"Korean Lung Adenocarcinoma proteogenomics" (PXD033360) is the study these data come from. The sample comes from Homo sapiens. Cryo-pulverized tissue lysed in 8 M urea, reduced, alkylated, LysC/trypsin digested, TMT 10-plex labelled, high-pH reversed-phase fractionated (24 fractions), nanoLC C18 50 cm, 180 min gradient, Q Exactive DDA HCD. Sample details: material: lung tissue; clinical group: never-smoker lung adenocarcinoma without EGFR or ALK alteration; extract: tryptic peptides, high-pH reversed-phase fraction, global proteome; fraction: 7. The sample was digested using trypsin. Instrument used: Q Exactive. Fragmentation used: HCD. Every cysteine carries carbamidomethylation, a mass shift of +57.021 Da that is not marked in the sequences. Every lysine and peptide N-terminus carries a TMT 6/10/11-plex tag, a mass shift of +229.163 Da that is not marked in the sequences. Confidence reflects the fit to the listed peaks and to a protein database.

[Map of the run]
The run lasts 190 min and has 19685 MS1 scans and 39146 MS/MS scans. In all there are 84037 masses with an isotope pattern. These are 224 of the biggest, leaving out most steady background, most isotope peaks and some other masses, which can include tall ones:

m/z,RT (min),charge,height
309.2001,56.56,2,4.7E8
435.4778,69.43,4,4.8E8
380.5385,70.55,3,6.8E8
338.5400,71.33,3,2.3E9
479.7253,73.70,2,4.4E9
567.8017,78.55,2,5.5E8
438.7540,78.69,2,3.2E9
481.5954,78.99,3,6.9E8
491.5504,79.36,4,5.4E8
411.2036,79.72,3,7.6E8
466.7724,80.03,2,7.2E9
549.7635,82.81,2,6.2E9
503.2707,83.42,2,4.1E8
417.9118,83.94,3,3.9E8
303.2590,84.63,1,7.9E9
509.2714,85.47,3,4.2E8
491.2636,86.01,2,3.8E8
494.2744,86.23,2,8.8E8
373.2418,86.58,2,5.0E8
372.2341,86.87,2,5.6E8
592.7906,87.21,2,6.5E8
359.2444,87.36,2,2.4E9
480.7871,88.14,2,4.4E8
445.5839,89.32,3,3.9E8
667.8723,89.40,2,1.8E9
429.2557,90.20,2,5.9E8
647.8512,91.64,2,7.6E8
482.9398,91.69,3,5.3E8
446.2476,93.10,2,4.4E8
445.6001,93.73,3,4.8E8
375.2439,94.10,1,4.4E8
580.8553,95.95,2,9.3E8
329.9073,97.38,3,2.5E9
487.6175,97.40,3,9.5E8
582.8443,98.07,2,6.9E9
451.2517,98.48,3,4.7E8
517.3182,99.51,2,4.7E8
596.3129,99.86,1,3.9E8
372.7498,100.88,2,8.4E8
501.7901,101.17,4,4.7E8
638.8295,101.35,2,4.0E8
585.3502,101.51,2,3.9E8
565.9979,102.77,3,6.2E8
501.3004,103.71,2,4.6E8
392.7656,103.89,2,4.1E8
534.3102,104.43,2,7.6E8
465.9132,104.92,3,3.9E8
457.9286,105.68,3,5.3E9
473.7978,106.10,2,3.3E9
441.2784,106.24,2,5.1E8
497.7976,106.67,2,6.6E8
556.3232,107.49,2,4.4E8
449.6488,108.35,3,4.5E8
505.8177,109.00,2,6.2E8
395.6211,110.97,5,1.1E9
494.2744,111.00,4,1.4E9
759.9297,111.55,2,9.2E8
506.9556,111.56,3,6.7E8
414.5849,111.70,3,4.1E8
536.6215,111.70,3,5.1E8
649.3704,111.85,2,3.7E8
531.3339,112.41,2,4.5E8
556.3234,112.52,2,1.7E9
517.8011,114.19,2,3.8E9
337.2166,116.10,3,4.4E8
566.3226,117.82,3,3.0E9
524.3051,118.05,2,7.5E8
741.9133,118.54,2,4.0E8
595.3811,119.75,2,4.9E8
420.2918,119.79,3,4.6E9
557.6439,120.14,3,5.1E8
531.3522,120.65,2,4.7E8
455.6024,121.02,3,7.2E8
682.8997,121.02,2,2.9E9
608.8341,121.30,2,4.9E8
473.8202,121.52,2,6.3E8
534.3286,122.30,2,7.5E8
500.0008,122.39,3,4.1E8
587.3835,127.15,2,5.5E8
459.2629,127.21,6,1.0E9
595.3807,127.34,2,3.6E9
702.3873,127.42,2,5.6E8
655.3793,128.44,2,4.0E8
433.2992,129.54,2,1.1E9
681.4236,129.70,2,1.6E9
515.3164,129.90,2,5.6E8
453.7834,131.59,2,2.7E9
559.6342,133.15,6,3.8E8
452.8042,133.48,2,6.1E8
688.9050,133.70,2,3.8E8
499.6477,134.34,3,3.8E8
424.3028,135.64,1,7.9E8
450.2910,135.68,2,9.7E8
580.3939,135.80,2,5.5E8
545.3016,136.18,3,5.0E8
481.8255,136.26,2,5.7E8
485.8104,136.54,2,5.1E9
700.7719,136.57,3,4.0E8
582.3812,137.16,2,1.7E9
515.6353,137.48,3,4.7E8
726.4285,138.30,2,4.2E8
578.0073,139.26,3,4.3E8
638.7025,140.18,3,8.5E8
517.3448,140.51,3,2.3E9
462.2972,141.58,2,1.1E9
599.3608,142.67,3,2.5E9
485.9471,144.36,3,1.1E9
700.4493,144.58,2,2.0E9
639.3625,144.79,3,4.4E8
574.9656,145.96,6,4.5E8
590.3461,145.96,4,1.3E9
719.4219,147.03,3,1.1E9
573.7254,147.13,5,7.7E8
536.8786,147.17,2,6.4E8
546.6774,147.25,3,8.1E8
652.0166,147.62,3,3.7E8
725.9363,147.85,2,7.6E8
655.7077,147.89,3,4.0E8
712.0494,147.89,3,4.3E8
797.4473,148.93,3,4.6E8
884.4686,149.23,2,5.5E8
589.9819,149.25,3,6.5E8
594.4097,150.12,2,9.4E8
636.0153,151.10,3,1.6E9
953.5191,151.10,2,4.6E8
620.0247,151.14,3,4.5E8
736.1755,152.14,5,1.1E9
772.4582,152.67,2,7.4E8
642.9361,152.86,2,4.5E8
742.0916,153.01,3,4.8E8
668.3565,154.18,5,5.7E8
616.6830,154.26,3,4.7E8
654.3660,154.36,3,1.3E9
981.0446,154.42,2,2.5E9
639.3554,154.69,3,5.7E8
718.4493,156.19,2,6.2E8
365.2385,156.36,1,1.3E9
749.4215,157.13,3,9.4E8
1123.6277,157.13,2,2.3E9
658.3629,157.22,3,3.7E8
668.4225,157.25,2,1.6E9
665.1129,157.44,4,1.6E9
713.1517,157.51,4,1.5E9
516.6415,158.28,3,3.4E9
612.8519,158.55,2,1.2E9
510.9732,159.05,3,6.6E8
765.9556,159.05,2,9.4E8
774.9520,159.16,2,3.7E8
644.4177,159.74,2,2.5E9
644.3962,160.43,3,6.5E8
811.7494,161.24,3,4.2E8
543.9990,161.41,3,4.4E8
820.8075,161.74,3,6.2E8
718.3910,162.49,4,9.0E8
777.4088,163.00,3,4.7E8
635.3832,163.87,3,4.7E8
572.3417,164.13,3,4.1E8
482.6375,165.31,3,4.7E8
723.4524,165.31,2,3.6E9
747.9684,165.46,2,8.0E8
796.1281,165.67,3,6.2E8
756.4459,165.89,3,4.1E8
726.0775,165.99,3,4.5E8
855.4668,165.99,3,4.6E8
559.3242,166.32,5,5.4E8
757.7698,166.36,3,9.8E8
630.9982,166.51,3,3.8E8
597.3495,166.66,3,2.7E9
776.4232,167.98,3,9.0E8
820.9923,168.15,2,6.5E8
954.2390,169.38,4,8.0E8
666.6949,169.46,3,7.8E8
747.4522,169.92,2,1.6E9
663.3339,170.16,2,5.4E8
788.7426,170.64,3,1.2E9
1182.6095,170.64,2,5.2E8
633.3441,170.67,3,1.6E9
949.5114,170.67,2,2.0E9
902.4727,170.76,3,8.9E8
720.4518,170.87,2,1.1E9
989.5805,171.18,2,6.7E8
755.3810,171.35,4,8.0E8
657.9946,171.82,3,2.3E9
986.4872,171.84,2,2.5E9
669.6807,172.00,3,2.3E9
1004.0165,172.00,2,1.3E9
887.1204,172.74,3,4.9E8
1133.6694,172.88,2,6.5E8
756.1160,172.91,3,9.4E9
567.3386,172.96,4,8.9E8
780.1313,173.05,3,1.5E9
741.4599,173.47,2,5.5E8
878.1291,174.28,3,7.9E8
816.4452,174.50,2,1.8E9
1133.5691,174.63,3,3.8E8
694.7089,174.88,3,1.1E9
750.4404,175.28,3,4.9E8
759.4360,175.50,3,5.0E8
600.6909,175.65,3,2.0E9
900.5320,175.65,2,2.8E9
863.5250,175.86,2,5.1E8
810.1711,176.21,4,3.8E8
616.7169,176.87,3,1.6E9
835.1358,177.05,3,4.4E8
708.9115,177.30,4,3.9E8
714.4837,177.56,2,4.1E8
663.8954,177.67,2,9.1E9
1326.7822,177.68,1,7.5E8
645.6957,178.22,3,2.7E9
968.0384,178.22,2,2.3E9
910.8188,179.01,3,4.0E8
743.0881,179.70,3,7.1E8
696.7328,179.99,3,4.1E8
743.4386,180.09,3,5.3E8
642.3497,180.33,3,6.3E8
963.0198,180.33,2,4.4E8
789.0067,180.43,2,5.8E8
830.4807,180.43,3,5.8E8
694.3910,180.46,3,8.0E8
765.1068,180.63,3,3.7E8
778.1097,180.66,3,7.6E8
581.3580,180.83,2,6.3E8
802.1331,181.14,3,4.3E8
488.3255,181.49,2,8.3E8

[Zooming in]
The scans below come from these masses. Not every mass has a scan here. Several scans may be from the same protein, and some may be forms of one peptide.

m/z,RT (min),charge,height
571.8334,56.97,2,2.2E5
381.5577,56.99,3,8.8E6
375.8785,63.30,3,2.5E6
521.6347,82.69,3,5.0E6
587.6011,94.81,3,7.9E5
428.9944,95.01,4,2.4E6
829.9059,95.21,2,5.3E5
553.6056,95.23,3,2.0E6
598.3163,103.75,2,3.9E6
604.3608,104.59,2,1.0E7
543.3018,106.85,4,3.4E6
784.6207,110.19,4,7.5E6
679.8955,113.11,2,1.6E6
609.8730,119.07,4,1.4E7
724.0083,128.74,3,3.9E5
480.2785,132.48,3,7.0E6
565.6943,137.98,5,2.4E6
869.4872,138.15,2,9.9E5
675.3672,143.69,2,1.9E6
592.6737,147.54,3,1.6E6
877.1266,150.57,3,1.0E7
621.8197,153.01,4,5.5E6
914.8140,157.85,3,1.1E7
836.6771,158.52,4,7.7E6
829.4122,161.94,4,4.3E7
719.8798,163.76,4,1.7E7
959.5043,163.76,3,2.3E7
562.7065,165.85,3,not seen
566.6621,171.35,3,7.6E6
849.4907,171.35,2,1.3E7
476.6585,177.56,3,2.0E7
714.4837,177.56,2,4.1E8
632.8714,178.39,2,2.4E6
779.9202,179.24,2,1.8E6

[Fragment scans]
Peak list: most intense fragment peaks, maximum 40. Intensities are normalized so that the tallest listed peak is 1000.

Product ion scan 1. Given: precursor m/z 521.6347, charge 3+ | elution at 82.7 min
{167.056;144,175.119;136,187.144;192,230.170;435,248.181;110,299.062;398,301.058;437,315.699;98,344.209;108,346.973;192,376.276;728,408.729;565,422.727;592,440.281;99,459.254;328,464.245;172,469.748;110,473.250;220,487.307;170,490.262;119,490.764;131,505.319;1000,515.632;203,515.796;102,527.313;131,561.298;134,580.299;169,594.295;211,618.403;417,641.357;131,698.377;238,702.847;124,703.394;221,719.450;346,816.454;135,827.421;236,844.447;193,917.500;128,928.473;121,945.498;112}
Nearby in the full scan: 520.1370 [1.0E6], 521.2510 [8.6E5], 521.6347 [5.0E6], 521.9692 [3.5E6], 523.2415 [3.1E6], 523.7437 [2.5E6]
Matched peaks:
- y1, 376.276
- y2, 505.319
- y3, 618.403
- y4, 719.450
- b6, 844.447
- b6(2+), 422.727
- b7, 945.498
- b7(2+), 473.250
- y2-H2O, 487.307
- b2-NH3, 440.281
- b3-NH3, 527.313
- b4-NH3, 641.357
- b5-NH3, 698.377
- b6-NH3, 827.421
- b7-NH3, 928.473
- b7-H2O(2+), 464.245
- a6, 816.454
- a7, 917.500
- parent-H2O(3+), 515.632
- cleaved tag, 230.170
Interpretation: RASNGETLEK 0.90
Protein: Migration and invasion enhancer 1 (MIEN1, Q9BRT3)

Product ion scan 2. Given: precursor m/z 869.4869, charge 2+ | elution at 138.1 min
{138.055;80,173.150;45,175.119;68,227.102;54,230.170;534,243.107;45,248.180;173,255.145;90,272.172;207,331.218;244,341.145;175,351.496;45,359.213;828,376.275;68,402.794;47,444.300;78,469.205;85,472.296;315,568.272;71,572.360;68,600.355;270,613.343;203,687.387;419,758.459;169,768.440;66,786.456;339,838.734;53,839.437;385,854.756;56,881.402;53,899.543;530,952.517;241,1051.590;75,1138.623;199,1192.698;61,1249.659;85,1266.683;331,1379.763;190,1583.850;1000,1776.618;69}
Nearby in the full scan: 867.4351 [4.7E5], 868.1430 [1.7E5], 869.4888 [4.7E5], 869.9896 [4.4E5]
Matched peaks:
- y1, 175.119
- y2, 272.172
- y5, 613.343
- y7, 839.437
- y8, 952.517
- y9, 1051.590
- y10, 1138.623
- y11, 1266.683
- y12, 1379.763
- b1, 359.213
- b2, 472.296
- b3, 600.355
- b4, 687.387
- b5, 786.456
- b6, 899.543
- y2-NH3, 255.145
- y11-NH3, 1249.659
- b5-H2O, 768.440
- a1, 331.218
- a2, 444.300
- a3, 572.360
- a5, 758.459
- internal-PE, 227.102
- internal-NQ, 243.107
- internal-PEN, 341.145
- internal-PENQ, 469.205
- internal-PENQV, 568.272
- cleaved tag, 230.170
Interpretation: EIQSVLPENQVPR 0.99
Protein: 1,25-dihydroxyvitamin D(3) 24-hydroxylase, mitochondrial (CYP24A1, Q07973)

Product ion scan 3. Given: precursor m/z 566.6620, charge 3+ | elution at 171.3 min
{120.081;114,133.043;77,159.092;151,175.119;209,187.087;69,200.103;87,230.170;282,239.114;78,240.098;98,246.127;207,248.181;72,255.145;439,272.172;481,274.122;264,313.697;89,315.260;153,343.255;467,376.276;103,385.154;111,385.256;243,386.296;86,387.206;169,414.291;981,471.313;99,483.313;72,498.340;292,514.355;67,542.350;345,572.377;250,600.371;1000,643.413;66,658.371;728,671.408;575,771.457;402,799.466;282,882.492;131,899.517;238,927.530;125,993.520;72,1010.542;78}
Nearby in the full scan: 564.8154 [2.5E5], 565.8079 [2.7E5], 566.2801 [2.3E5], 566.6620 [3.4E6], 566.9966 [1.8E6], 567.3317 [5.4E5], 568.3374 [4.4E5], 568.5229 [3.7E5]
Matched peaks:
- y1, 175.119
- y2, 272.172
- y3, 385.256
- y4, 498.340
- y5, 658.371
- y6, 771.457
- y7, 899.517
- b1, 343.255
- b2, 414.291
- b3, 600.371
- b4, 671.408
- b5, 799.466
- b6, 927.530
- y2-NH3, 255.145
- y7-NH3, 882.492
- y8-NH3, 1010.542
- a1, 315.260
- a2, 386.296
- a3, 572.377
- a4, 643.413
- internal-AQ, 200.103
- internal-LC-CO, 246.127
- internal-LC, 274.122
- internal-LCL, 387.206
- immonium C(cam), 133.043
- immonium W, 159.092
- cleaved tag, 230.170
Interpretation: LAWAQQLCLLPR 0.99
Protein: Ral GTPase-activating protein subunit beta (RALGAPB, Q86X10)

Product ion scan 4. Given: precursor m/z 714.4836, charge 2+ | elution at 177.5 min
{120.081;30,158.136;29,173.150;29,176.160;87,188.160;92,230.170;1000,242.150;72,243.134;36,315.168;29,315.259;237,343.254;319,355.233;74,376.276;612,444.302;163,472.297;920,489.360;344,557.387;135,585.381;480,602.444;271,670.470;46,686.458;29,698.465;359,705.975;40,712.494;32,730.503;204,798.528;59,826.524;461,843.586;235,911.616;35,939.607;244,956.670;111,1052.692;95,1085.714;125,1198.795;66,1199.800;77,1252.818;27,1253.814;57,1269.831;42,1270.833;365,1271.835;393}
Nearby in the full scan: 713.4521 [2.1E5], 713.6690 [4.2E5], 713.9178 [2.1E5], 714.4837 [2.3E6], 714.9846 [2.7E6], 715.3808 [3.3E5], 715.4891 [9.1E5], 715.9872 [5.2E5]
Matched peaks:
- y1, 376.276
- y2, 489.360
- y3, 602.444
- y4, 730.503
- y5, 843.586
- y6, 956.670
- y7, 1085.714
- b1, 343.254
- b2, 472.297
- b3, 585.381
- b4, 698.465
- b5, 826.524
- b6, 939.607
- b7, 1052.692
- y4-H2O, 712.494
- a1, 315.259
- a2, 444.302
- a3, 557.387
- a4, 670.470
- a5, 798.528
- a6, 911.616
- parent-NH3(2+), 705.975
- internal-LQ, 242.150
- internal-EI, 243.134
- internal-ILQ, 355.233
- cleaved tag, 230.170
Interpretation: LEILQIIK 0.80; LEILQLLK 0.20
The I/L forms fit the peaks equally well.
Protein: Interferon-stimulated gene 20 kDa protein (ISG20, Q96AZ6) (or a close relative)

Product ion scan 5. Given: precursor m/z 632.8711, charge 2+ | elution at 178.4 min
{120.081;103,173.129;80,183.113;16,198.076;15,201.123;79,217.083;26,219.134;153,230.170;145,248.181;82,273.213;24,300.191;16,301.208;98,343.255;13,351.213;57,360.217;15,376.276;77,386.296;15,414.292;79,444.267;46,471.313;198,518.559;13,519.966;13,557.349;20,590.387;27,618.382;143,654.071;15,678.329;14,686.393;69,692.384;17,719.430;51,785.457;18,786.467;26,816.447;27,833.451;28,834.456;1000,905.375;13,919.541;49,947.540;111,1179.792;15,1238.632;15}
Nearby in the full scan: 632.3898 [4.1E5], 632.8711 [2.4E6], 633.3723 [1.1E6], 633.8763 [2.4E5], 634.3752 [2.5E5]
Matched peaks:
- y2, 219.134
- b1, 301.208
- b2, 414.292
- b3, 471.313
- b4, 618.382
- b5, 719.430
- b6, 834.456
- b7, 947.540
- y2-H2O, 201.123
- y3-H2O, 300.191
- b6-H2O, 816.447
- a1, 273.213
- a2, 386.296
- a4, 590.387
- a7, 919.541
- internal-TD, 217.083
- immonium F, 120.081
- cleaved tag, 230.170
Interpretation: ALGFTDIVTV 0.99
Protein: Integrin beta-2 (ITGB2, P05107)

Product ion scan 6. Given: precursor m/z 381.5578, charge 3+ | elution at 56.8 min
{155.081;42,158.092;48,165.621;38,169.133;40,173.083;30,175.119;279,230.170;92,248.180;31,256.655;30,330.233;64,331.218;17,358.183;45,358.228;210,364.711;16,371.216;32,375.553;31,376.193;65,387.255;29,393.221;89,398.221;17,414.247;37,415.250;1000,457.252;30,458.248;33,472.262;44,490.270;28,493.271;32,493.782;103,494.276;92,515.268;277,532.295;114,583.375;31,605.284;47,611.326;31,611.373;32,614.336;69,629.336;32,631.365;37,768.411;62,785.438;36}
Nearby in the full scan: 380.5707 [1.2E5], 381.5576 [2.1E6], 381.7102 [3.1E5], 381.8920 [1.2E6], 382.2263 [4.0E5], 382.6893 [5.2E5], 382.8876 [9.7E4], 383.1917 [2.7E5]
Matched peaks:
- y1, 175.119
- y2, 331.218
- y5, 532.295
- y6, 631.365
- y7(2+), 364.711
- y8, 785.438
- y8(2+), 393.221
- b1, 358.228
- b2, 415.250
- b4, 611.373
- y1-NH3, 158.092
- y3-NH3, 371.216
- y4-NH3, 458.248
- y5-NH3, 515.268
- y6-NH3, 614.336
- y8-NH3, 768.411
- b2-NH3, 398.221
- a1, 330.233
- a2, 387.255
- a4, 583.375
- parent-H2O(3+), 375.553
- internal-GP, 155.081
- internal-GSGR, 358.183
- cleaved tag, 230.170
Interpretation: QGPVGSGRR 0.99
Protein: Latent-transforming growth factor beta-binding protein 4 (LTBP4, Q8N2S1)

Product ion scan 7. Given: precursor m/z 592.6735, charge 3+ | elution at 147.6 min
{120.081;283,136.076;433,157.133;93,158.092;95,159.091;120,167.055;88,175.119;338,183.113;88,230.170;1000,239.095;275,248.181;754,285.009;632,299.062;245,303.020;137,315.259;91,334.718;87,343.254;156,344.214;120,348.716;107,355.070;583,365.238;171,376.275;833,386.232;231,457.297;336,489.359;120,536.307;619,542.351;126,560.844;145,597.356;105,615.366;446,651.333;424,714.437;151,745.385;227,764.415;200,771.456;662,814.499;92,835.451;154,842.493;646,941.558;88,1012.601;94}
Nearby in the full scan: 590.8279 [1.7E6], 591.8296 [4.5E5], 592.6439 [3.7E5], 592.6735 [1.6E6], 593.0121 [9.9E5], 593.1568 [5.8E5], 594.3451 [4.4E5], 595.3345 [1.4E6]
Matched peaks:
- y1, 376.275
- y2, 536.307
- y3, 651.333
- y4, 764.415
- y5, 835.451
- b1, 344.214
- b2, 457.297
- b4, 615.366
- b5, 714.437
- b6, 771.456
- b7, 842.493
- b8, 941.558
- b9, 1012.601
- b4-H2O, 597.356
- a7, 814.499
- cleaved tag, 230.170
Interpretation: NLGTVGAVALDCK 0.99
Protein: Isoaspartyl peptidase/L-asparaginase (ASRGL1, Q7L266)

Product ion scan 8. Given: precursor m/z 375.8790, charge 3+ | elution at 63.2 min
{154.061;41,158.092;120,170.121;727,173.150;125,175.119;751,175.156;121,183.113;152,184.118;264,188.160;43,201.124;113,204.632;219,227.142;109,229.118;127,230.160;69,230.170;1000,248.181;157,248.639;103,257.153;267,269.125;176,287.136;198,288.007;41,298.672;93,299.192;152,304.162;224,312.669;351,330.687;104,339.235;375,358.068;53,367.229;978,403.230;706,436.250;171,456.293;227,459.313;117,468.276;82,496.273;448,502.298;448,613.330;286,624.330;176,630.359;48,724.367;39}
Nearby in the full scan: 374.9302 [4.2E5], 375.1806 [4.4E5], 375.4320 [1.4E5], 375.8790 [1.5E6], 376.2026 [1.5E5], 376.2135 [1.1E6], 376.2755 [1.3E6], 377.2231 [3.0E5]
Matched peaks:
- y1, 175.119
- y2, 304.162
- y3, 403.230
- y4, 502.298
- y5, 630.359
- b1, 367.229
- b1(2+), 184.118
- b2, 496.273
- b2(2+), 248.639
- b3, 624.330
- b3(2+), 312.669
- y1-NH3, 158.092
- y2-NH3, 287.136
- y5-NH3, 613.330
- a1, 339.235
- a2, 468.276
- internal-VE-CO, 201.124
- internal-VE, 229.118
- cleaved tag, 230.170
Interpretation: HEQVVER 0.99
Protein: Kinetochore protein Spc24 (SPC24, Q8NBT2)

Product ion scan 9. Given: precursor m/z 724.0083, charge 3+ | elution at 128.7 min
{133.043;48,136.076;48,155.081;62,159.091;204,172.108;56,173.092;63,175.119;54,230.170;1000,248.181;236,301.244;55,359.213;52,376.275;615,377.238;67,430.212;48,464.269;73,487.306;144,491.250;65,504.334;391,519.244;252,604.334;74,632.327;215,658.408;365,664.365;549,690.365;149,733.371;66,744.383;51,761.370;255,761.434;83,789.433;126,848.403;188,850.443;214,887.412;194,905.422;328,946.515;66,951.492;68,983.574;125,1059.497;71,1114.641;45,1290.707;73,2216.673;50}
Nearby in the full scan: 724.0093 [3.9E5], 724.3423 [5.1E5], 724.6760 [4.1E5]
Matched peaks:
- y1, 376.275
- y2, 504.334
- y3, 664.365
- y4, 850.443
- y5, 951.492
- b1, 359.213
- b2, 519.244
- b3, 632.327
- b4, 761.370
- b5, 848.403
- b6, 905.422
- b8, 1059.497
- y2-NH3, 487.306
- b6-H2O, 887.412
- a2, 491.250
- a3, 604.334
- a4, 733.371
- internal-GP, 155.081
- immonium C(cam), 133.043
- immonium W, 159.091
- cleaved tag, 230.170
Interpretation: ECIESGPGCTWCQK 0.99
Protein: Integrin beta-2 (ITGB2, P05107)

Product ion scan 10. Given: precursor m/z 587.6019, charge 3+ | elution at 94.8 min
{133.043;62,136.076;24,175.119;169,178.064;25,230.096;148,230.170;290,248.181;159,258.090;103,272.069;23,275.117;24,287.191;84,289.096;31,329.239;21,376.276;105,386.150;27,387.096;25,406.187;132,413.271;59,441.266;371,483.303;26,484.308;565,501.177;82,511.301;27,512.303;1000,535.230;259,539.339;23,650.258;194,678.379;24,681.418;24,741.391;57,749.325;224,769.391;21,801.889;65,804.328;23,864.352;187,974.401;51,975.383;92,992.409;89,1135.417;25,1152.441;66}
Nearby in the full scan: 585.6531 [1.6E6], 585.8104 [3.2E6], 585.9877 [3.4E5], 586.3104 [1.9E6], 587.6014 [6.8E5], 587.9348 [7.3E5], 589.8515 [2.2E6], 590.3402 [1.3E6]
Matched peaks:
- y1, 175.119
- y3, 406.187
- y4, 535.230
- y5, 650.258
- y6, 749.325
- y7, 864.352
- y8, 992.409
- y9, 1152.441
- b1, 287.191
- b3, 441.266
- b4, 512.303
- b6, 769.391
- y8-H2O, 974.401
- y8-NH3, 975.383
- y9-NH3, 1135.417
- a3, 413.271
- a4, 484.308
- a6, 741.391
- internal-PC-CO, 230.096
- internal-PC, 258.090
- internal-CQ, 289.096
- internal-PCQ, 386.150
- internal-PCQD, 501.177
- immonium C(cam), 133.043
- cleaved tag, 230.170
Interpretation: GPGAPCQDVDECAR 0.99
Protein: Latent-transforming growth factor beta-binding protein 4 (LTBP4, Q8N2S1)

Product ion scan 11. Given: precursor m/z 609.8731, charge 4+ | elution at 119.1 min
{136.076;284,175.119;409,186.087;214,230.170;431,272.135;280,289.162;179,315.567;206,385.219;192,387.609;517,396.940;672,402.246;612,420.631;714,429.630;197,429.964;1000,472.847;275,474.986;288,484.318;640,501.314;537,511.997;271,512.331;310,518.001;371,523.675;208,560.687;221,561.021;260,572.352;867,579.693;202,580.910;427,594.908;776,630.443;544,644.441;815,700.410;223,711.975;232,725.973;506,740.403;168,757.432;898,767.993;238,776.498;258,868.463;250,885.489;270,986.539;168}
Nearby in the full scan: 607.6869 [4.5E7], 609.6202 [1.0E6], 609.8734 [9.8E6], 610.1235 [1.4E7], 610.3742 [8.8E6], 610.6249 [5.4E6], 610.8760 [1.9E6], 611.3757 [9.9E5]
Matched peaks:
- y1, 175.119
- y2, 289.162
- y3, 402.246
- y4, 501.314
- y5, 572.352
- y6, 700.410
- y7, 757.432
- y8, 885.489
- y9, 986.539
- b2(2+), 472.847
- b2(3+), 315.567
- b4(2+), 594.908
- b4(3+), 396.940
- b5(2+), 644.441
- b5(3+), 429.964
- b6(2+), 725.973
- b6(3+), 484.318
- b7(2+), 776.498
- b7(3+), 518.001
- b8(3+), 560.687
- b9(3+), 579.693
- y2-NH3, 272.135
- y3-NH3, 385.219
- y7-NH3, 740.403
- y8-NH3, 868.463
- internal-QG, 186.087
- immonium Y, 136.076
- cleaved tag, 230.170
- b8(3+) M+1, 561.021
Interpretation: KKPFVYTQGQAVLNR 0.99
Protein: Aminopeptidase B (RNPEP, Q9H4A4)

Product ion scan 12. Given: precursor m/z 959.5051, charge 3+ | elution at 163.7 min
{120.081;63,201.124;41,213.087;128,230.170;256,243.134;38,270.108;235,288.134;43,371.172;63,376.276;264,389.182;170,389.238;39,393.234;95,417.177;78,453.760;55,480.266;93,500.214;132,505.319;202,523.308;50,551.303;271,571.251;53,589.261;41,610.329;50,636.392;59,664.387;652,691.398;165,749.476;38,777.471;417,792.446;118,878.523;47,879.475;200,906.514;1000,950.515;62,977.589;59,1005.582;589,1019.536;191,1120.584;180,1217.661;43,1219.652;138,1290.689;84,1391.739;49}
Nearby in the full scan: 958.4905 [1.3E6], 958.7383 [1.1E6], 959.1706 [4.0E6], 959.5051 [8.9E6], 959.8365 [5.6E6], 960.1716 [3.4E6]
Matched peaks:
- y1, 376.276
- y2, 505.319
- y3, 691.398
- y4, 792.446
- y5, 879.475
- y6, 950.515
- b1, 393.234
- b2, 480.266
- b3, 551.303
- b4, 664.387
- b5, 777.471
- b6, 906.514
- b7, 1005.582
- b9, 1217.661
- y7-H2O, 1019.536
- y8-CH4SO, 1120.584
- y9-CH4SO, 1219.652
- y10-CH4SO, 1290.689
- y11-CH4SO, 1391.739
- a3, 523.308
- a4, 636.392
- a5, 749.476
- a6, 878.523
- a7, 977.589
- internal-PD, 213.087
- internal-IE, 243.134
- internal-PDG, 270.108
- internal-TW, 288.134
- internal-TWE, 417.177
- internal-PDGFTA, 589.261
- immonium F, 120.081
- cleaved tag, 230.170
Interpretation: YSALIEVPDGFTAVM[Oxidation]SASTWEK 0.90
Protein: Aminopeptidase B (RNPEP, Q9H4A4)

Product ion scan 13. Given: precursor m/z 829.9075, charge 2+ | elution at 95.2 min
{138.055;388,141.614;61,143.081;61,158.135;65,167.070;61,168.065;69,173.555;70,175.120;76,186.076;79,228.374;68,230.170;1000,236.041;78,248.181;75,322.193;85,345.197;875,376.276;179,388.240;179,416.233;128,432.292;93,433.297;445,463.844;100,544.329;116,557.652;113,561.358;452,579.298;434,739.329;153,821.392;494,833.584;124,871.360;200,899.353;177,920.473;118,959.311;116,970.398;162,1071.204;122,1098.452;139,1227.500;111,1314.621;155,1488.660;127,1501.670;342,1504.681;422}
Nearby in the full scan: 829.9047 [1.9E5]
Matched peaks:
- y1, 376.276
- y2, 433.297
- y3, 561.358
- y6, 920.473
- y9, 1314.621
- b1, 345.197
- b2, 416.233
- b3, 579.298
- b4, 739.329
- b5, 899.353
- b6, 970.398
- b7, 1098.452
- y3-NH3, 544.329
- a2, 388.240
- a5, 871.360
- parent-NH3(2+), 821.392
- cleaved tag, 230.170
Interpretation: DAYCCAQQGK 0.99
Protein: DNA polymerase epsilon subunit 4 (POLE4, Q9NR33)

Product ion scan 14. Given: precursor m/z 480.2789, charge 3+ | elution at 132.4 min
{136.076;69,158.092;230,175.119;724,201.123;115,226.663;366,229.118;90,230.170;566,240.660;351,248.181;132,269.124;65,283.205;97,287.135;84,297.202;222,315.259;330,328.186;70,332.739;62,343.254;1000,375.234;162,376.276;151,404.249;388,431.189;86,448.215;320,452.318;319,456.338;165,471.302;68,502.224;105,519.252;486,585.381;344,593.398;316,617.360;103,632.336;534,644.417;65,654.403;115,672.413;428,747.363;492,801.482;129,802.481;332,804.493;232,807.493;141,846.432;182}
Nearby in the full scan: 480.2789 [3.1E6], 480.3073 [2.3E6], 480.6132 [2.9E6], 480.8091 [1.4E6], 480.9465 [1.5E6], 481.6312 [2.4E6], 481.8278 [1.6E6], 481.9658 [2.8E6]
Matched peaks:
- y1, 175.119
- y4, 448.215
- y5, 519.252
- y6, 632.336
- y7, 747.363
- y8, 846.432
- b1, 343.254
- b2(2+), 240.660
- b3, 593.398
- b3(2+), 297.202
- b5, 807.493
- b5(2+), 404.249
- y1-NH3, 158.092
- y2-NH3, 287.135
- y4-NH3, 431.189
- y5-NH3, 502.224
- a1, 315.259
- a2, 452.318
- internal-DL-CO, 201.123
- internal-DL, 229.118
- internal-LVD, 328.186
- cleaved tag, 230.170
Interpretation: LHLVDLAGSER 0.85; IHLVDLAGSER 0.10
The I/L forms fit the peaks equally well.
Protein: Kinesin-like protein KIF3A (KIF3A, Q9Y496) (or a close relative)

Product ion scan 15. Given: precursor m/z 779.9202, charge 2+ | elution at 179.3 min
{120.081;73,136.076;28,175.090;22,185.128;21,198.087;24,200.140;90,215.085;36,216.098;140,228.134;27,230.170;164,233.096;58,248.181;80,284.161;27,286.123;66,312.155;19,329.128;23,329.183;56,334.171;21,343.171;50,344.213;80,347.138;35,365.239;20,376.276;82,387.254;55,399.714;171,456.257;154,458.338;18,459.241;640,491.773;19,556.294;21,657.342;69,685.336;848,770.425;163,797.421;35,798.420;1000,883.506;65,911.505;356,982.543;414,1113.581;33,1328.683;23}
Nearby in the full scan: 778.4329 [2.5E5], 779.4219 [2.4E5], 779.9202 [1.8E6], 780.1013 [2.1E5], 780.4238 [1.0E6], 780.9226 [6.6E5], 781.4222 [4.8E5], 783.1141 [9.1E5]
Matched peaks:
- b1, 344.213
- b2, 459.241
- b3, 556.294
- b4, 685.336
- b5, 798.420
- b6, 911.505
- b7, 982.543
- b8, 1113.581
- b10, 1328.683
- a4, 657.342
- a5, 770.425
- a6, 883.506
- internal-LA, 185.128
- internal-TN-H2O, 198.087
- internal-NL-CO, 200.140
- internal-MT-H2O, 215.085
- internal-TN, 216.098
- internal-NL, 228.134
- internal-MT, 233.096
- internal-MTN-H2O, 329.128
- internal-TNL, 329.183
- internal-MTN, 347.138
- cleaved tag, 230.170
Interpretation: NDPEILAMTNLV 0.99
Protein: COP9 signalosome complex subunit 2 (COPS2, P61201)

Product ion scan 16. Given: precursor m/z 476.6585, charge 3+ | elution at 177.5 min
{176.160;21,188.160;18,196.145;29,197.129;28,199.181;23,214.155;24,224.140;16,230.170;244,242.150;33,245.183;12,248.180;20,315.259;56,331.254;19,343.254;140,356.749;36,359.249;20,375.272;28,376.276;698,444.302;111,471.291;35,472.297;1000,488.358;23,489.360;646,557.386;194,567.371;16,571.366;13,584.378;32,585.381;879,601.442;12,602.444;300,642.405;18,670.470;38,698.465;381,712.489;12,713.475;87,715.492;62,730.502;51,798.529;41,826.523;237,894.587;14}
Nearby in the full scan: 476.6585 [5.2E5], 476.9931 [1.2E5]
Matched peaks:
- y1, 376.276
- y2, 489.360
- y2(2+), 245.183
- y3, 602.444
- y4, 730.502
- b1, 343.254
- b2, 472.297
- b3, 585.381
- b4, 698.465
- b5, 826.523
- y1-NH3, 359.249
- y4-H2O, 712.489
- y4-NH3, 713.475
- b3-H2O, 567.371
- a1, 315.259
- a2, 444.302
- a3, 557.386
- a4, 670.470
- a5, 798.529
- internal-LQ-CO, 214.155
- internal-LQ, 242.150
- cleaved tag, 230.170
Interpretation: LEILQIIK 0.80; LEILQLLK 0.20
The I/L forms fit the peaks equally well.
Protein: Interferon-stimulated gene 20 kDa protein (ISG20, Q96AZ6) (or a close relative)

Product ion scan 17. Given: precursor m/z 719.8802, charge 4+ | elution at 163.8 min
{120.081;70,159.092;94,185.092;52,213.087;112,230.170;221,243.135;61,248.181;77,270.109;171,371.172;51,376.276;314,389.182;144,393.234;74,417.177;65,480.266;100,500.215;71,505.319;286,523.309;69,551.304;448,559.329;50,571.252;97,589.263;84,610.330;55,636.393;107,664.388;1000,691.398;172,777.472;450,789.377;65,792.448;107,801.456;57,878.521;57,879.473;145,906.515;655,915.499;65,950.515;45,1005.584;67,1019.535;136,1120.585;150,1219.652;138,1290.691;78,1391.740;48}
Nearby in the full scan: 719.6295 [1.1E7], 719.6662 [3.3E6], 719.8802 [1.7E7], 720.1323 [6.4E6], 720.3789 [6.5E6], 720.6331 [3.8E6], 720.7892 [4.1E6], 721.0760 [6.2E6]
Same neutral mass as scan 12, in a different charge state and at about the same time. Recurring here: scan 12's b6, b7, y1, y2, y3, y4, y5 and y6.
Matched peaks:
- y1, 376.276
- y2, 505.319
- y3, 691.398
- y4, 792.448
- y5, 879.473
- y6, 950.515
- b1, 393.234
- b2, 480.266
- b3, 551.304
- b4, 664.388
- b5, 777.472
- b6, 906.515
- b7, 1005.584
- y7-H2O, 1019.535
- y8-CH4SO, 1120.585
- y9-CH4SO, 1219.652
- y10-CH4SO, 1290.691
- y11-CH4SO, 1391.740
- a3, 523.309
- a4, 636.393
- a6, 878.521
- internal-PD-CO, 185.092
- internal-PD, 213.087
- internal-IE, 243.135
- internal-PDG, 270.109
- internal-TWE, 417.177
- internal-PDGFTA, 589.263
- immonium F, 120.081
- immonium W, 159.092
- cleaved tag, 230.170
Interpretation: YSALIEVPDGFTAVM[Oxidation]SASTWEK 0.90
Protein: Aminopeptidase B (RNPEP, Q9H4A4)

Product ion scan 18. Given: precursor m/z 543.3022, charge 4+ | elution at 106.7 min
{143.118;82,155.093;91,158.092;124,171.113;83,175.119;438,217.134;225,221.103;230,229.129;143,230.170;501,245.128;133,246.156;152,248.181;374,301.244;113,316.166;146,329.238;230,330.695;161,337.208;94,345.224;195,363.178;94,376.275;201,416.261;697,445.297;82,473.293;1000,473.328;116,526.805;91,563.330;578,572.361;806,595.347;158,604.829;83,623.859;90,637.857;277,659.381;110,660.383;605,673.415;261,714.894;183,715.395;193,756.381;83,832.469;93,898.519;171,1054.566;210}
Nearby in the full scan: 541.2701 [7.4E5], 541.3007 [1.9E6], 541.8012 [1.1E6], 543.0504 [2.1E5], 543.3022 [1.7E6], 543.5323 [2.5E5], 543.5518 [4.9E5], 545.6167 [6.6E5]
Matched peaks:
- y1, 175.119
- y2, 246.156
- y3, 345.224
- y4, 416.261
- y5, 563.330
- y6, 660.383
- y6(2+), 330.695
- y8, 832.469
- b1, 329.238
- b3, 473.293
- b4, 572.361
- b5, 673.415
- b7, 898.519
- y1-NH3, 158.092
- y2-NH3, 229.129
- a1, 301.244
- a3, 445.297
- internal-AV-CO, 143.118
- internal-AV, 171.113
- internal-PF-CO, 217.134
- internal-PF, 245.128
- internal-PFA, 316.166
- internal-PQH, 363.178
- cleaved tag, 230.170
Interpretation: VSGVTPQHM[Oxidation]VGATPFAVAR 0.90
Protein: Interferon-stimulated gene 20 kDa protein (ISG20, Q96AZ6)

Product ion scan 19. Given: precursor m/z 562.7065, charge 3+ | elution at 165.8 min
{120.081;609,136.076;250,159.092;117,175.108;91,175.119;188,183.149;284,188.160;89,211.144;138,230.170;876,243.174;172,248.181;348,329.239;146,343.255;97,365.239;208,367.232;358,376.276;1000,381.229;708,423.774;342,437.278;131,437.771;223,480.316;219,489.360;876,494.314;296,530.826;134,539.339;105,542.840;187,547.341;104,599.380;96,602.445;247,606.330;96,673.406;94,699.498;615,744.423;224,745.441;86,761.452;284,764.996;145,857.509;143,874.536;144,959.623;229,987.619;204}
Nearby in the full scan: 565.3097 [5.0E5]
Matched peaks:
- y1, 376.276
- y2, 489.360
- y3, 602.445
- y4, 699.498
- b1, 329.239
- b2(2+), 243.174
- b4, 761.452
- b4(2+), 381.229
- b5, 874.536
- b5(2+), 437.771
- b6, 987.619
- b6(2+), 494.314
- b7(2+), 542.840
- b8(2+), 599.380
- b4-NH3, 744.423
- b5-NH3, 857.509
- a6, 959.623
- internal-LP-CO, 183.149
- internal-LP, 211.144
- immonium F, 120.081
- cleaved tag, 230.170
Interpretation: VRFELLPILK 0.99
Protein: Zinc finger protein 654 (ZNF654, Q8IZM8)

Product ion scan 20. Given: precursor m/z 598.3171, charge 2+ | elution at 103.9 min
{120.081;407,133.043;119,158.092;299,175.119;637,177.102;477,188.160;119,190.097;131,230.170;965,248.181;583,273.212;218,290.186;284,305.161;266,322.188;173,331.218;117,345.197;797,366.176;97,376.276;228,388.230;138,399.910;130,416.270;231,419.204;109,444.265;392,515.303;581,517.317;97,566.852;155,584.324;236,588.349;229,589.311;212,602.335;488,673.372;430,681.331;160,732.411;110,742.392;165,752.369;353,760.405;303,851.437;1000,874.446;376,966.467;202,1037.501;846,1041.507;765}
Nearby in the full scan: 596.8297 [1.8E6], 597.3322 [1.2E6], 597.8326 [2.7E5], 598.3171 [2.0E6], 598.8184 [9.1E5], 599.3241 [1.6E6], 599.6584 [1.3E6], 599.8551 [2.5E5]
Matched peaks:
- y1, 175.119
- y2, 322.188
- y6, 681.331
- y7, 752.369
- y8, 851.437
- b1, 345.197
- b2, 444.265
- b3, 515.303
- b4, 602.335
- b5, 673.372
- b6, 760.405
- b7, 874.446
- y1-NH3, 158.092
- y2-NH3, 305.161
- y3-NH3, 419.204
- b4-H2O, 584.324
- b6-H2O, 742.392
- a2, 416.270
- a6, 732.411
- parent-H2O(2+), 589.311
- immonium F, 120.081
- cleaved tag, 230.170
Interpretation: DVASASNFR 0.99
Protein: Aminopeptidase B (RNPEP, Q9H4A4)

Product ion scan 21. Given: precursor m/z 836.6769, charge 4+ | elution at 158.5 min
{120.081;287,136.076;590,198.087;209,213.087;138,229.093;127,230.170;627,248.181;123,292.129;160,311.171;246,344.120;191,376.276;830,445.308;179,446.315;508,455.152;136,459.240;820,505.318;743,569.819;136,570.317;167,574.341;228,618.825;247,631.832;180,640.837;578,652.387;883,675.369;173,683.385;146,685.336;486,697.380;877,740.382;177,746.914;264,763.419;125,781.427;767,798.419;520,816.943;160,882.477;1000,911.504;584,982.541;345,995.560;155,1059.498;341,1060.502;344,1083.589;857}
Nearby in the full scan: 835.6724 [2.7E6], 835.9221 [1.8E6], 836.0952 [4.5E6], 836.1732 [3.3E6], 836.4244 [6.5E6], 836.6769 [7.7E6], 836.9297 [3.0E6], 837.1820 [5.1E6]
Relative to scan 15, this peptide measures about 1784.85 Da heavier. Recurring here: scan 15's b2, b4, b5, b6 and b7.
Matched peaks:
- y1, 376.276
- y2, 505.318
- y3, 652.387
- y4, 781.427
- y5, 882.477
- y6, 995.560
- b2, 459.240
- b4, 685.336
- b5, 798.419
- b6, 911.504
- b7, 982.541
- y4-H2O, 763.419
- internal-DP, 213.087
- internal-NN, 229.093
- internal-YQ, 292.129
- internal-NND, 344.120
- immonium F, 120.081
- immonium Y, 136.076
- cleaved tag, 230.170
Interpretation: NDPEILAM[Oxidation]TNLVSAYQNNDITEFEK 0.90
Protein: COP9 signalosome complex subunit 2 (COPS2, P61201)

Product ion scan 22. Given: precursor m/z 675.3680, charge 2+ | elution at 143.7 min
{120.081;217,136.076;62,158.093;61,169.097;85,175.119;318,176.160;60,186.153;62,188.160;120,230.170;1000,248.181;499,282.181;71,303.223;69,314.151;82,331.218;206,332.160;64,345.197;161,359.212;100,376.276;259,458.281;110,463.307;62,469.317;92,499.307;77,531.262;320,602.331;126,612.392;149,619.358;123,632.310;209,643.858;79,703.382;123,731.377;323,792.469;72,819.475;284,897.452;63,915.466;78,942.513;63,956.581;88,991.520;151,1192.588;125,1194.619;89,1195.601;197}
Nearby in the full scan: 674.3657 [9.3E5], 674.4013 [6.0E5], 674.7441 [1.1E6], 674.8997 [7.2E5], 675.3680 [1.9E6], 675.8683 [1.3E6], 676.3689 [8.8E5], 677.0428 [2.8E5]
Matched peaks:
- y1, 175.119
- y5, 619.358
- y7, 819.475
- y9, 991.520
- b1, 359.212
- b3, 531.262
- b4, 632.310
- b5, 731.377
- b7, 915.466
- y1-NH3, 158.093
- y5-NH3, 602.331
- b7-H2O, 897.452
- a1, 331.218
- a5, 703.382
- internal-PSF-H2O, 314.151
- internal-PSF, 332.160
- immonium F, 120.081
- cleaved tag, 230.170
Interpretation: EGDTVPSFLR 0.99
Protein: Rho GTPase-activating protein 9 (ARHGAP9, Q9BRR9)

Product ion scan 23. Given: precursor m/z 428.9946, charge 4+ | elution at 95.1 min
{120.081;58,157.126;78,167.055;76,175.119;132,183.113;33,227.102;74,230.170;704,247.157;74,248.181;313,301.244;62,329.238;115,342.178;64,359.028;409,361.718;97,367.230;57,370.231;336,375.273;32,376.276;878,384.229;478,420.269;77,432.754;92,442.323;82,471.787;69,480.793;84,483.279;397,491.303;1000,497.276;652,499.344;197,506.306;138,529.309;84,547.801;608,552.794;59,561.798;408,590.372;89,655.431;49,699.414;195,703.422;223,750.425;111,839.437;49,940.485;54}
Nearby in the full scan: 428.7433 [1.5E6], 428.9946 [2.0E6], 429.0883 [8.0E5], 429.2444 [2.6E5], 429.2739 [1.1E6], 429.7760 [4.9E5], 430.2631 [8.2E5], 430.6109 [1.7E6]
Matched peaks:
- y1, 376.276
- y2, 491.303
- y3, 590.372
- b1, 367.230
- b4(2+), 384.229
- b5(2+), 432.754
- b6(2+), 497.276
- b7(2+), 561.798
- b2-NH3, 506.306
- b4-NH3, 750.425
- b7-H2O(2+), 552.794
- internal-PE, 227.102
- immonium F, 120.081
- cleaved tag, 230.170
Interpretation: HRPFPEEVDK isolated at M+1 0.99
Protein: Ral GTPase-activating protein subunit beta (RALGAPB, Q86X10)

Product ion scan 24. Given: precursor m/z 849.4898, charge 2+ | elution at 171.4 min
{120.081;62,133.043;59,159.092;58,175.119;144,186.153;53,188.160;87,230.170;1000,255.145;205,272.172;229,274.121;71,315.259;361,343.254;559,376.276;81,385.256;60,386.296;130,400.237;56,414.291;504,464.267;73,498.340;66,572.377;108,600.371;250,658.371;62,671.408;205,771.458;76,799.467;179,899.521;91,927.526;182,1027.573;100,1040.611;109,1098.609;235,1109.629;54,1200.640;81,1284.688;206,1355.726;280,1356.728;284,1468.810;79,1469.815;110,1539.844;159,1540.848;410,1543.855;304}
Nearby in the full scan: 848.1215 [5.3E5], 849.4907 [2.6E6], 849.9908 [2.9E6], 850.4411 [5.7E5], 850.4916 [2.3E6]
Same neutral mass as scan 3, in a different charge state and at about the same time. The peaks in common include scan 3's b6, y1, y2, y3, y4, y5, y6 and y7.
Matched peaks:
- y1, 175.119
- y2, 272.172
- y3, 385.256
- y4, 498.340
- y5, 658.371
- y6, 771.458
- y7, 899.521
- y8, 1027.573
- y9, 1098.609
- y10, 1284.688
- y11, 1355.726
- b1, 343.254
- b2, 414.291
- b3, 600.371
- b4, 671.408
- b5, 799.467
- b6, 927.526
- b7, 1040.611
- b8, 1200.640
- y2-NH3, 255.145
- a1, 315.259
- a2, 386.296
- a3, 572.377
- internal-LC, 274.121
- immonium C(cam), 133.043
- immonium W, 159.092
- cleaved tag, 230.170
- y11 M+1, 1356.728
Interpretation: LAWAQQLCLLPR 0.99
Protein: Ral GTPase-activating protein subunit beta (RALGAPB, Q86X10)

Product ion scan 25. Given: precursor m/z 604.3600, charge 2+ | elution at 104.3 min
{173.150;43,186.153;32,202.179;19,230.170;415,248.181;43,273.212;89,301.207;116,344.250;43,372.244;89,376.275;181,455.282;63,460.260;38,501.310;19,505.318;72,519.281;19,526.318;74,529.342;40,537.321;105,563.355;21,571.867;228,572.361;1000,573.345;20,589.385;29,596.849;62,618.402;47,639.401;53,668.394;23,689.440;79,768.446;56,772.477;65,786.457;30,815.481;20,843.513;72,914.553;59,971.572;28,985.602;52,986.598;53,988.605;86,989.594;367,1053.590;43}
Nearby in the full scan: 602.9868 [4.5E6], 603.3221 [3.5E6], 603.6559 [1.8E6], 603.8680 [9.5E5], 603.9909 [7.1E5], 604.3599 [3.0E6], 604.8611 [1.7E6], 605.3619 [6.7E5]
Matched peaks:
- y1, 376.275
- y2, 505.318
- y3, 618.402
- y4, 689.440
- b1, 301.207
- b2, 372.244
- b3, 519.281
- y5-CH4SO, 772.477
- y6-CH4SO, 843.513
- b3-CH4SO, 455.282
- b4-CH4SO, 526.318
- b5-CH4SO, 639.401
- b6-CH4SO, 768.446
- a1, 273.212
- a2, 344.250
- parent-CH4SO(2+), 572.361
- cleaved tag, 230.170
Interpretation: AAM[Oxidation]ALEK 0.99
Protein: Ferritin light chain (FTL, P02792)

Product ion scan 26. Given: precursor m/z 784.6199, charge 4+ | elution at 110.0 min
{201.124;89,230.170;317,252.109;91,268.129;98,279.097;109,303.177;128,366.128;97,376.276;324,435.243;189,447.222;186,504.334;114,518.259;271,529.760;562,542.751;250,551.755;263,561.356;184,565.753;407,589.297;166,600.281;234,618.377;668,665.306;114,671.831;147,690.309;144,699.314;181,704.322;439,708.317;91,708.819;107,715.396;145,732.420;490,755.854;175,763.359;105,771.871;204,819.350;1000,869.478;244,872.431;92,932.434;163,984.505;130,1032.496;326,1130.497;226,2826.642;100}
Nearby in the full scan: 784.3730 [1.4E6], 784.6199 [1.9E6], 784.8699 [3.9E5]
Matched peaks:
- y1, 376.276
- y2, 504.334
- y3, 561.356
- y4, 618.377
- y5, 732.420
- y6, 869.478
- y6(2+), 435.243
- y7, 984.505
- y10(2+), 671.831
- y12(2+), 771.871
- b2, 447.222
- b3, 518.259
- b4, 589.297
- b5, 704.322
- b6, 819.350
- b7, 932.434
- y5-NH3, 715.396
- y12-NH3(2+), 763.359
- b9-CH4SO, 1130.497
- internal-SL, 201.124
- internal-HN, 252.109
- cleaved tag, 230.170
Interpretation: GCAADDIM[Oxidation]DPTSLAETQEDHNGGQK isolated at M+1 0.85; GCAADDIMDP[Oxidation]TSLAETQEDHNGGQK isolated at M+1 0.15
The doubt is over which residue is modified.
Protein: Integrin beta-2 (ITGB2, P05107)

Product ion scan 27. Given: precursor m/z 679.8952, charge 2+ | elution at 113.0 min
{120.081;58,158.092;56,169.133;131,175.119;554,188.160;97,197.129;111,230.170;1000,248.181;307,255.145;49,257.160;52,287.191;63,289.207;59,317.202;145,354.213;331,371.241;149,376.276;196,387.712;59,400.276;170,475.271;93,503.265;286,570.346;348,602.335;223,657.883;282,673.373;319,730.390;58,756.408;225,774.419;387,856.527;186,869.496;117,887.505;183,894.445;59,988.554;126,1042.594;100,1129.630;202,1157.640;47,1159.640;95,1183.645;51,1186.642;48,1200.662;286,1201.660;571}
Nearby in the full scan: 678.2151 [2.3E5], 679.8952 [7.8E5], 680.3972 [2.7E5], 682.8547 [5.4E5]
Matched peaks:
- y1, 175.119
- y3, 371.241
- y8, 856.527
- y10, 1042.594
- b1, 317.202
- b3, 503.265
- b4, 602.335
- b5, 673.373
- b6, 774.419
- b7, 887.505
- b8, 988.554
- y1-NH3, 158.092
- y2-NH3, 257.160
- y3-NH3, 354.213
- b6-H2O, 756.408
- b7-H2O, 869.496
- a1, 289.207
- a3, 475.271
- internal-PV-CO, 169.133
- internal-PV, 197.129
- cleaved tag, 230.170
Interpretation: SGEVATITPVR 0.99
Protein: Protein Daple (CCDC88C, Q9P219)

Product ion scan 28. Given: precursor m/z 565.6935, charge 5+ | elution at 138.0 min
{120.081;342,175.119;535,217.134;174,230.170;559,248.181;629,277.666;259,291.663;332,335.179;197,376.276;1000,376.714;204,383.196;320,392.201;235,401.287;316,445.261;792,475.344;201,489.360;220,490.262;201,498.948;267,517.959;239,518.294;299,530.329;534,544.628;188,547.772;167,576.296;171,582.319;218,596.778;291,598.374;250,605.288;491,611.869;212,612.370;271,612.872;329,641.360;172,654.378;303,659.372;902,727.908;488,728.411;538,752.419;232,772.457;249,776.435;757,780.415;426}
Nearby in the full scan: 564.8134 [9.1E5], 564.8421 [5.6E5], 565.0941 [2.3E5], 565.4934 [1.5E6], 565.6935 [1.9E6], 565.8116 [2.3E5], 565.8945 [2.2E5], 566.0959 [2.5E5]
Matched peaks:
- y1, 175.119
- y3, 401.287
- y4, 530.329
- y5, 659.372
- y6, 772.457
- y10(2+), 654.378
- y11(2+), 727.908
- y12(2+), 776.435
- y12(3+), 517.959
- b2, 445.261
- b3, 582.319
- b3(2+), 291.663
- b4(2+), 335.179
- b5(2+), 392.201
- y5-H2O, 641.360
- b5-H2O(2+), 383.196
- internal-PFIREH, 780.415
- immonium F, 120.081
- cleaved tag, 230.170
- y12(3+) M+1, 518.294
- y11(2+) M+1, 728.411
Interpretation: TNHSNIM[Oxidation]DDPFIREHIEELLR 0.99
Protein: COP9 signalosome complex subunit 2 (COPS2, P61201)

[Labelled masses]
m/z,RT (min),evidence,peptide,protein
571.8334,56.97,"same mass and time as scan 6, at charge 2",QGPVGSGRR,LTBP4
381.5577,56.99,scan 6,QGPVGSGRR,LTBP4
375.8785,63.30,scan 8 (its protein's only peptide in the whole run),HEQVVER,SPC24 (rests on one peptide)
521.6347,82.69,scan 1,RASNGETLEK,MIEN1
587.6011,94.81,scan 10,GPGAPCQDVDECAR,LTBP4
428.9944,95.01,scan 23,HRPFPEEVDK isolated at M+1,RALGAPB
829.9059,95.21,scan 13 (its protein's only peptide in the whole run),DAYCCAQQGK,POLE4 (rests on one peptide)
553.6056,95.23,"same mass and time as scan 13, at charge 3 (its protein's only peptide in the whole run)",DAYCCAQQGK,POLE4 (rests on one peptide)
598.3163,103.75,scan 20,DVASASNFR,RNPEP
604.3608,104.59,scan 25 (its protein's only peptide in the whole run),AAM[Oxidation]ALEK,FTL (rests on one peptide)
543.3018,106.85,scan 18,VSGVTPQHM[Oxidation]VGATPFAVAR,ISG20
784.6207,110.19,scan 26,GCAADDIM[Oxidation]DPTSLAETQEDHNGGQK isolated at M+1 (site uncertain),ITGB2
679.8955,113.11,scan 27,SGEVATITPVR,CCDC88C
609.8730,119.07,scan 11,KKPFVYTQGQAVLNR,RNPEP
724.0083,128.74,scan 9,ECIESGPGCTWCQK,ITGB2
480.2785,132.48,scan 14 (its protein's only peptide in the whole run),LHLVDLAGSER,KIF3A (or a close relative) (rests on one peptide)
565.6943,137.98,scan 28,TNHSNIM[Oxidation]DDPFIREHIEELLR,COPS2
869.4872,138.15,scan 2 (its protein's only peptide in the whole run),EIQSVLPENQVPR,CYP24A1 (rests on one peptide)
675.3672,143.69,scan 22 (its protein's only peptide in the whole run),EGDTVPSFLR,ARHGAP9 (rests on one peptide)
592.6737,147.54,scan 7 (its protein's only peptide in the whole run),NLGTVGAVALDCK,ASRGL1 (rests on one peptide)
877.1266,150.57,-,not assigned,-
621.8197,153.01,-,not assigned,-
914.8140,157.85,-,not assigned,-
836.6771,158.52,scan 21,NDPEILAM[Oxidation]TNLVSAYQNNDITEFEK,COPS2
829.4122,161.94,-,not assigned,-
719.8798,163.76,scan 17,YSALIEVPDGFTAVM[Oxidation]SASTWEK,RNPEP
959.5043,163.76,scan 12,YSALIEVPDGFTAVM[Oxidation]SASTWEK,RNPEP
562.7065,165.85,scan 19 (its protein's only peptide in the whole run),VRFELLPILK,ZNF654 (rests on one peptide)
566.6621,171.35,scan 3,LAWAQQLCLLPR,RALGAPB
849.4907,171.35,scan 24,LAWAQQLCLLPR,RALGAPB
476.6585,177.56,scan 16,LEILQIIK (I or L uncertain),ISG20 (or a close relative)
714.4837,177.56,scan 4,LEILQIIK (I or L uncertain),ISG20 (or a close relative)
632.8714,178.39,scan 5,ALGFTDIVTV,ITGB2
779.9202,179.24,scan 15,NDPEILAMTNLV,COPS2

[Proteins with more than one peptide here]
- Scans 3, 23 and 24: 2 peptides of Ral GTPase-activating protein subunit beta (RALGAPB, Q86X10). These scans cover residues 985-996 and 1025-1034 of its 1494 residues.
- Scans 4, 16 and 18: 2 peptides of Interferon-stimulated gene 20 kDa protein (ISG20, Q96AZ6). These scans cover residues 56-82 of its 181 residues. 1 of the peptides could also come from a close relative.
- Scans 5, 9 and 26: 3 peptides of Integrin beta-2 (ITGB2, P05107). These scans cover residues 35-48, 72-96 and 430-439 of its 769 residues.
- Scans 6 and 10: 2 peptides of Latent-transforming growth factor beta-binding protein 4 (LTBP4, Q8N2S1). These scans cover residues 745-758 and 1173-1181 of its 1624 residues.
- Scans 11, 12, 17 and 20: 3 peptides of Aminopeptidase B (RNPEP, Q9H4A4). These scans cover residues 24-32, 162-176 and 191-212 of its 650 residues.
- Scans 15, 21 and 28: 3 peptides of COP9 signalosome complex subunit 2 (COPS2, P61201). These scans cover residues 304-328 and 332-352 of its 443 residues.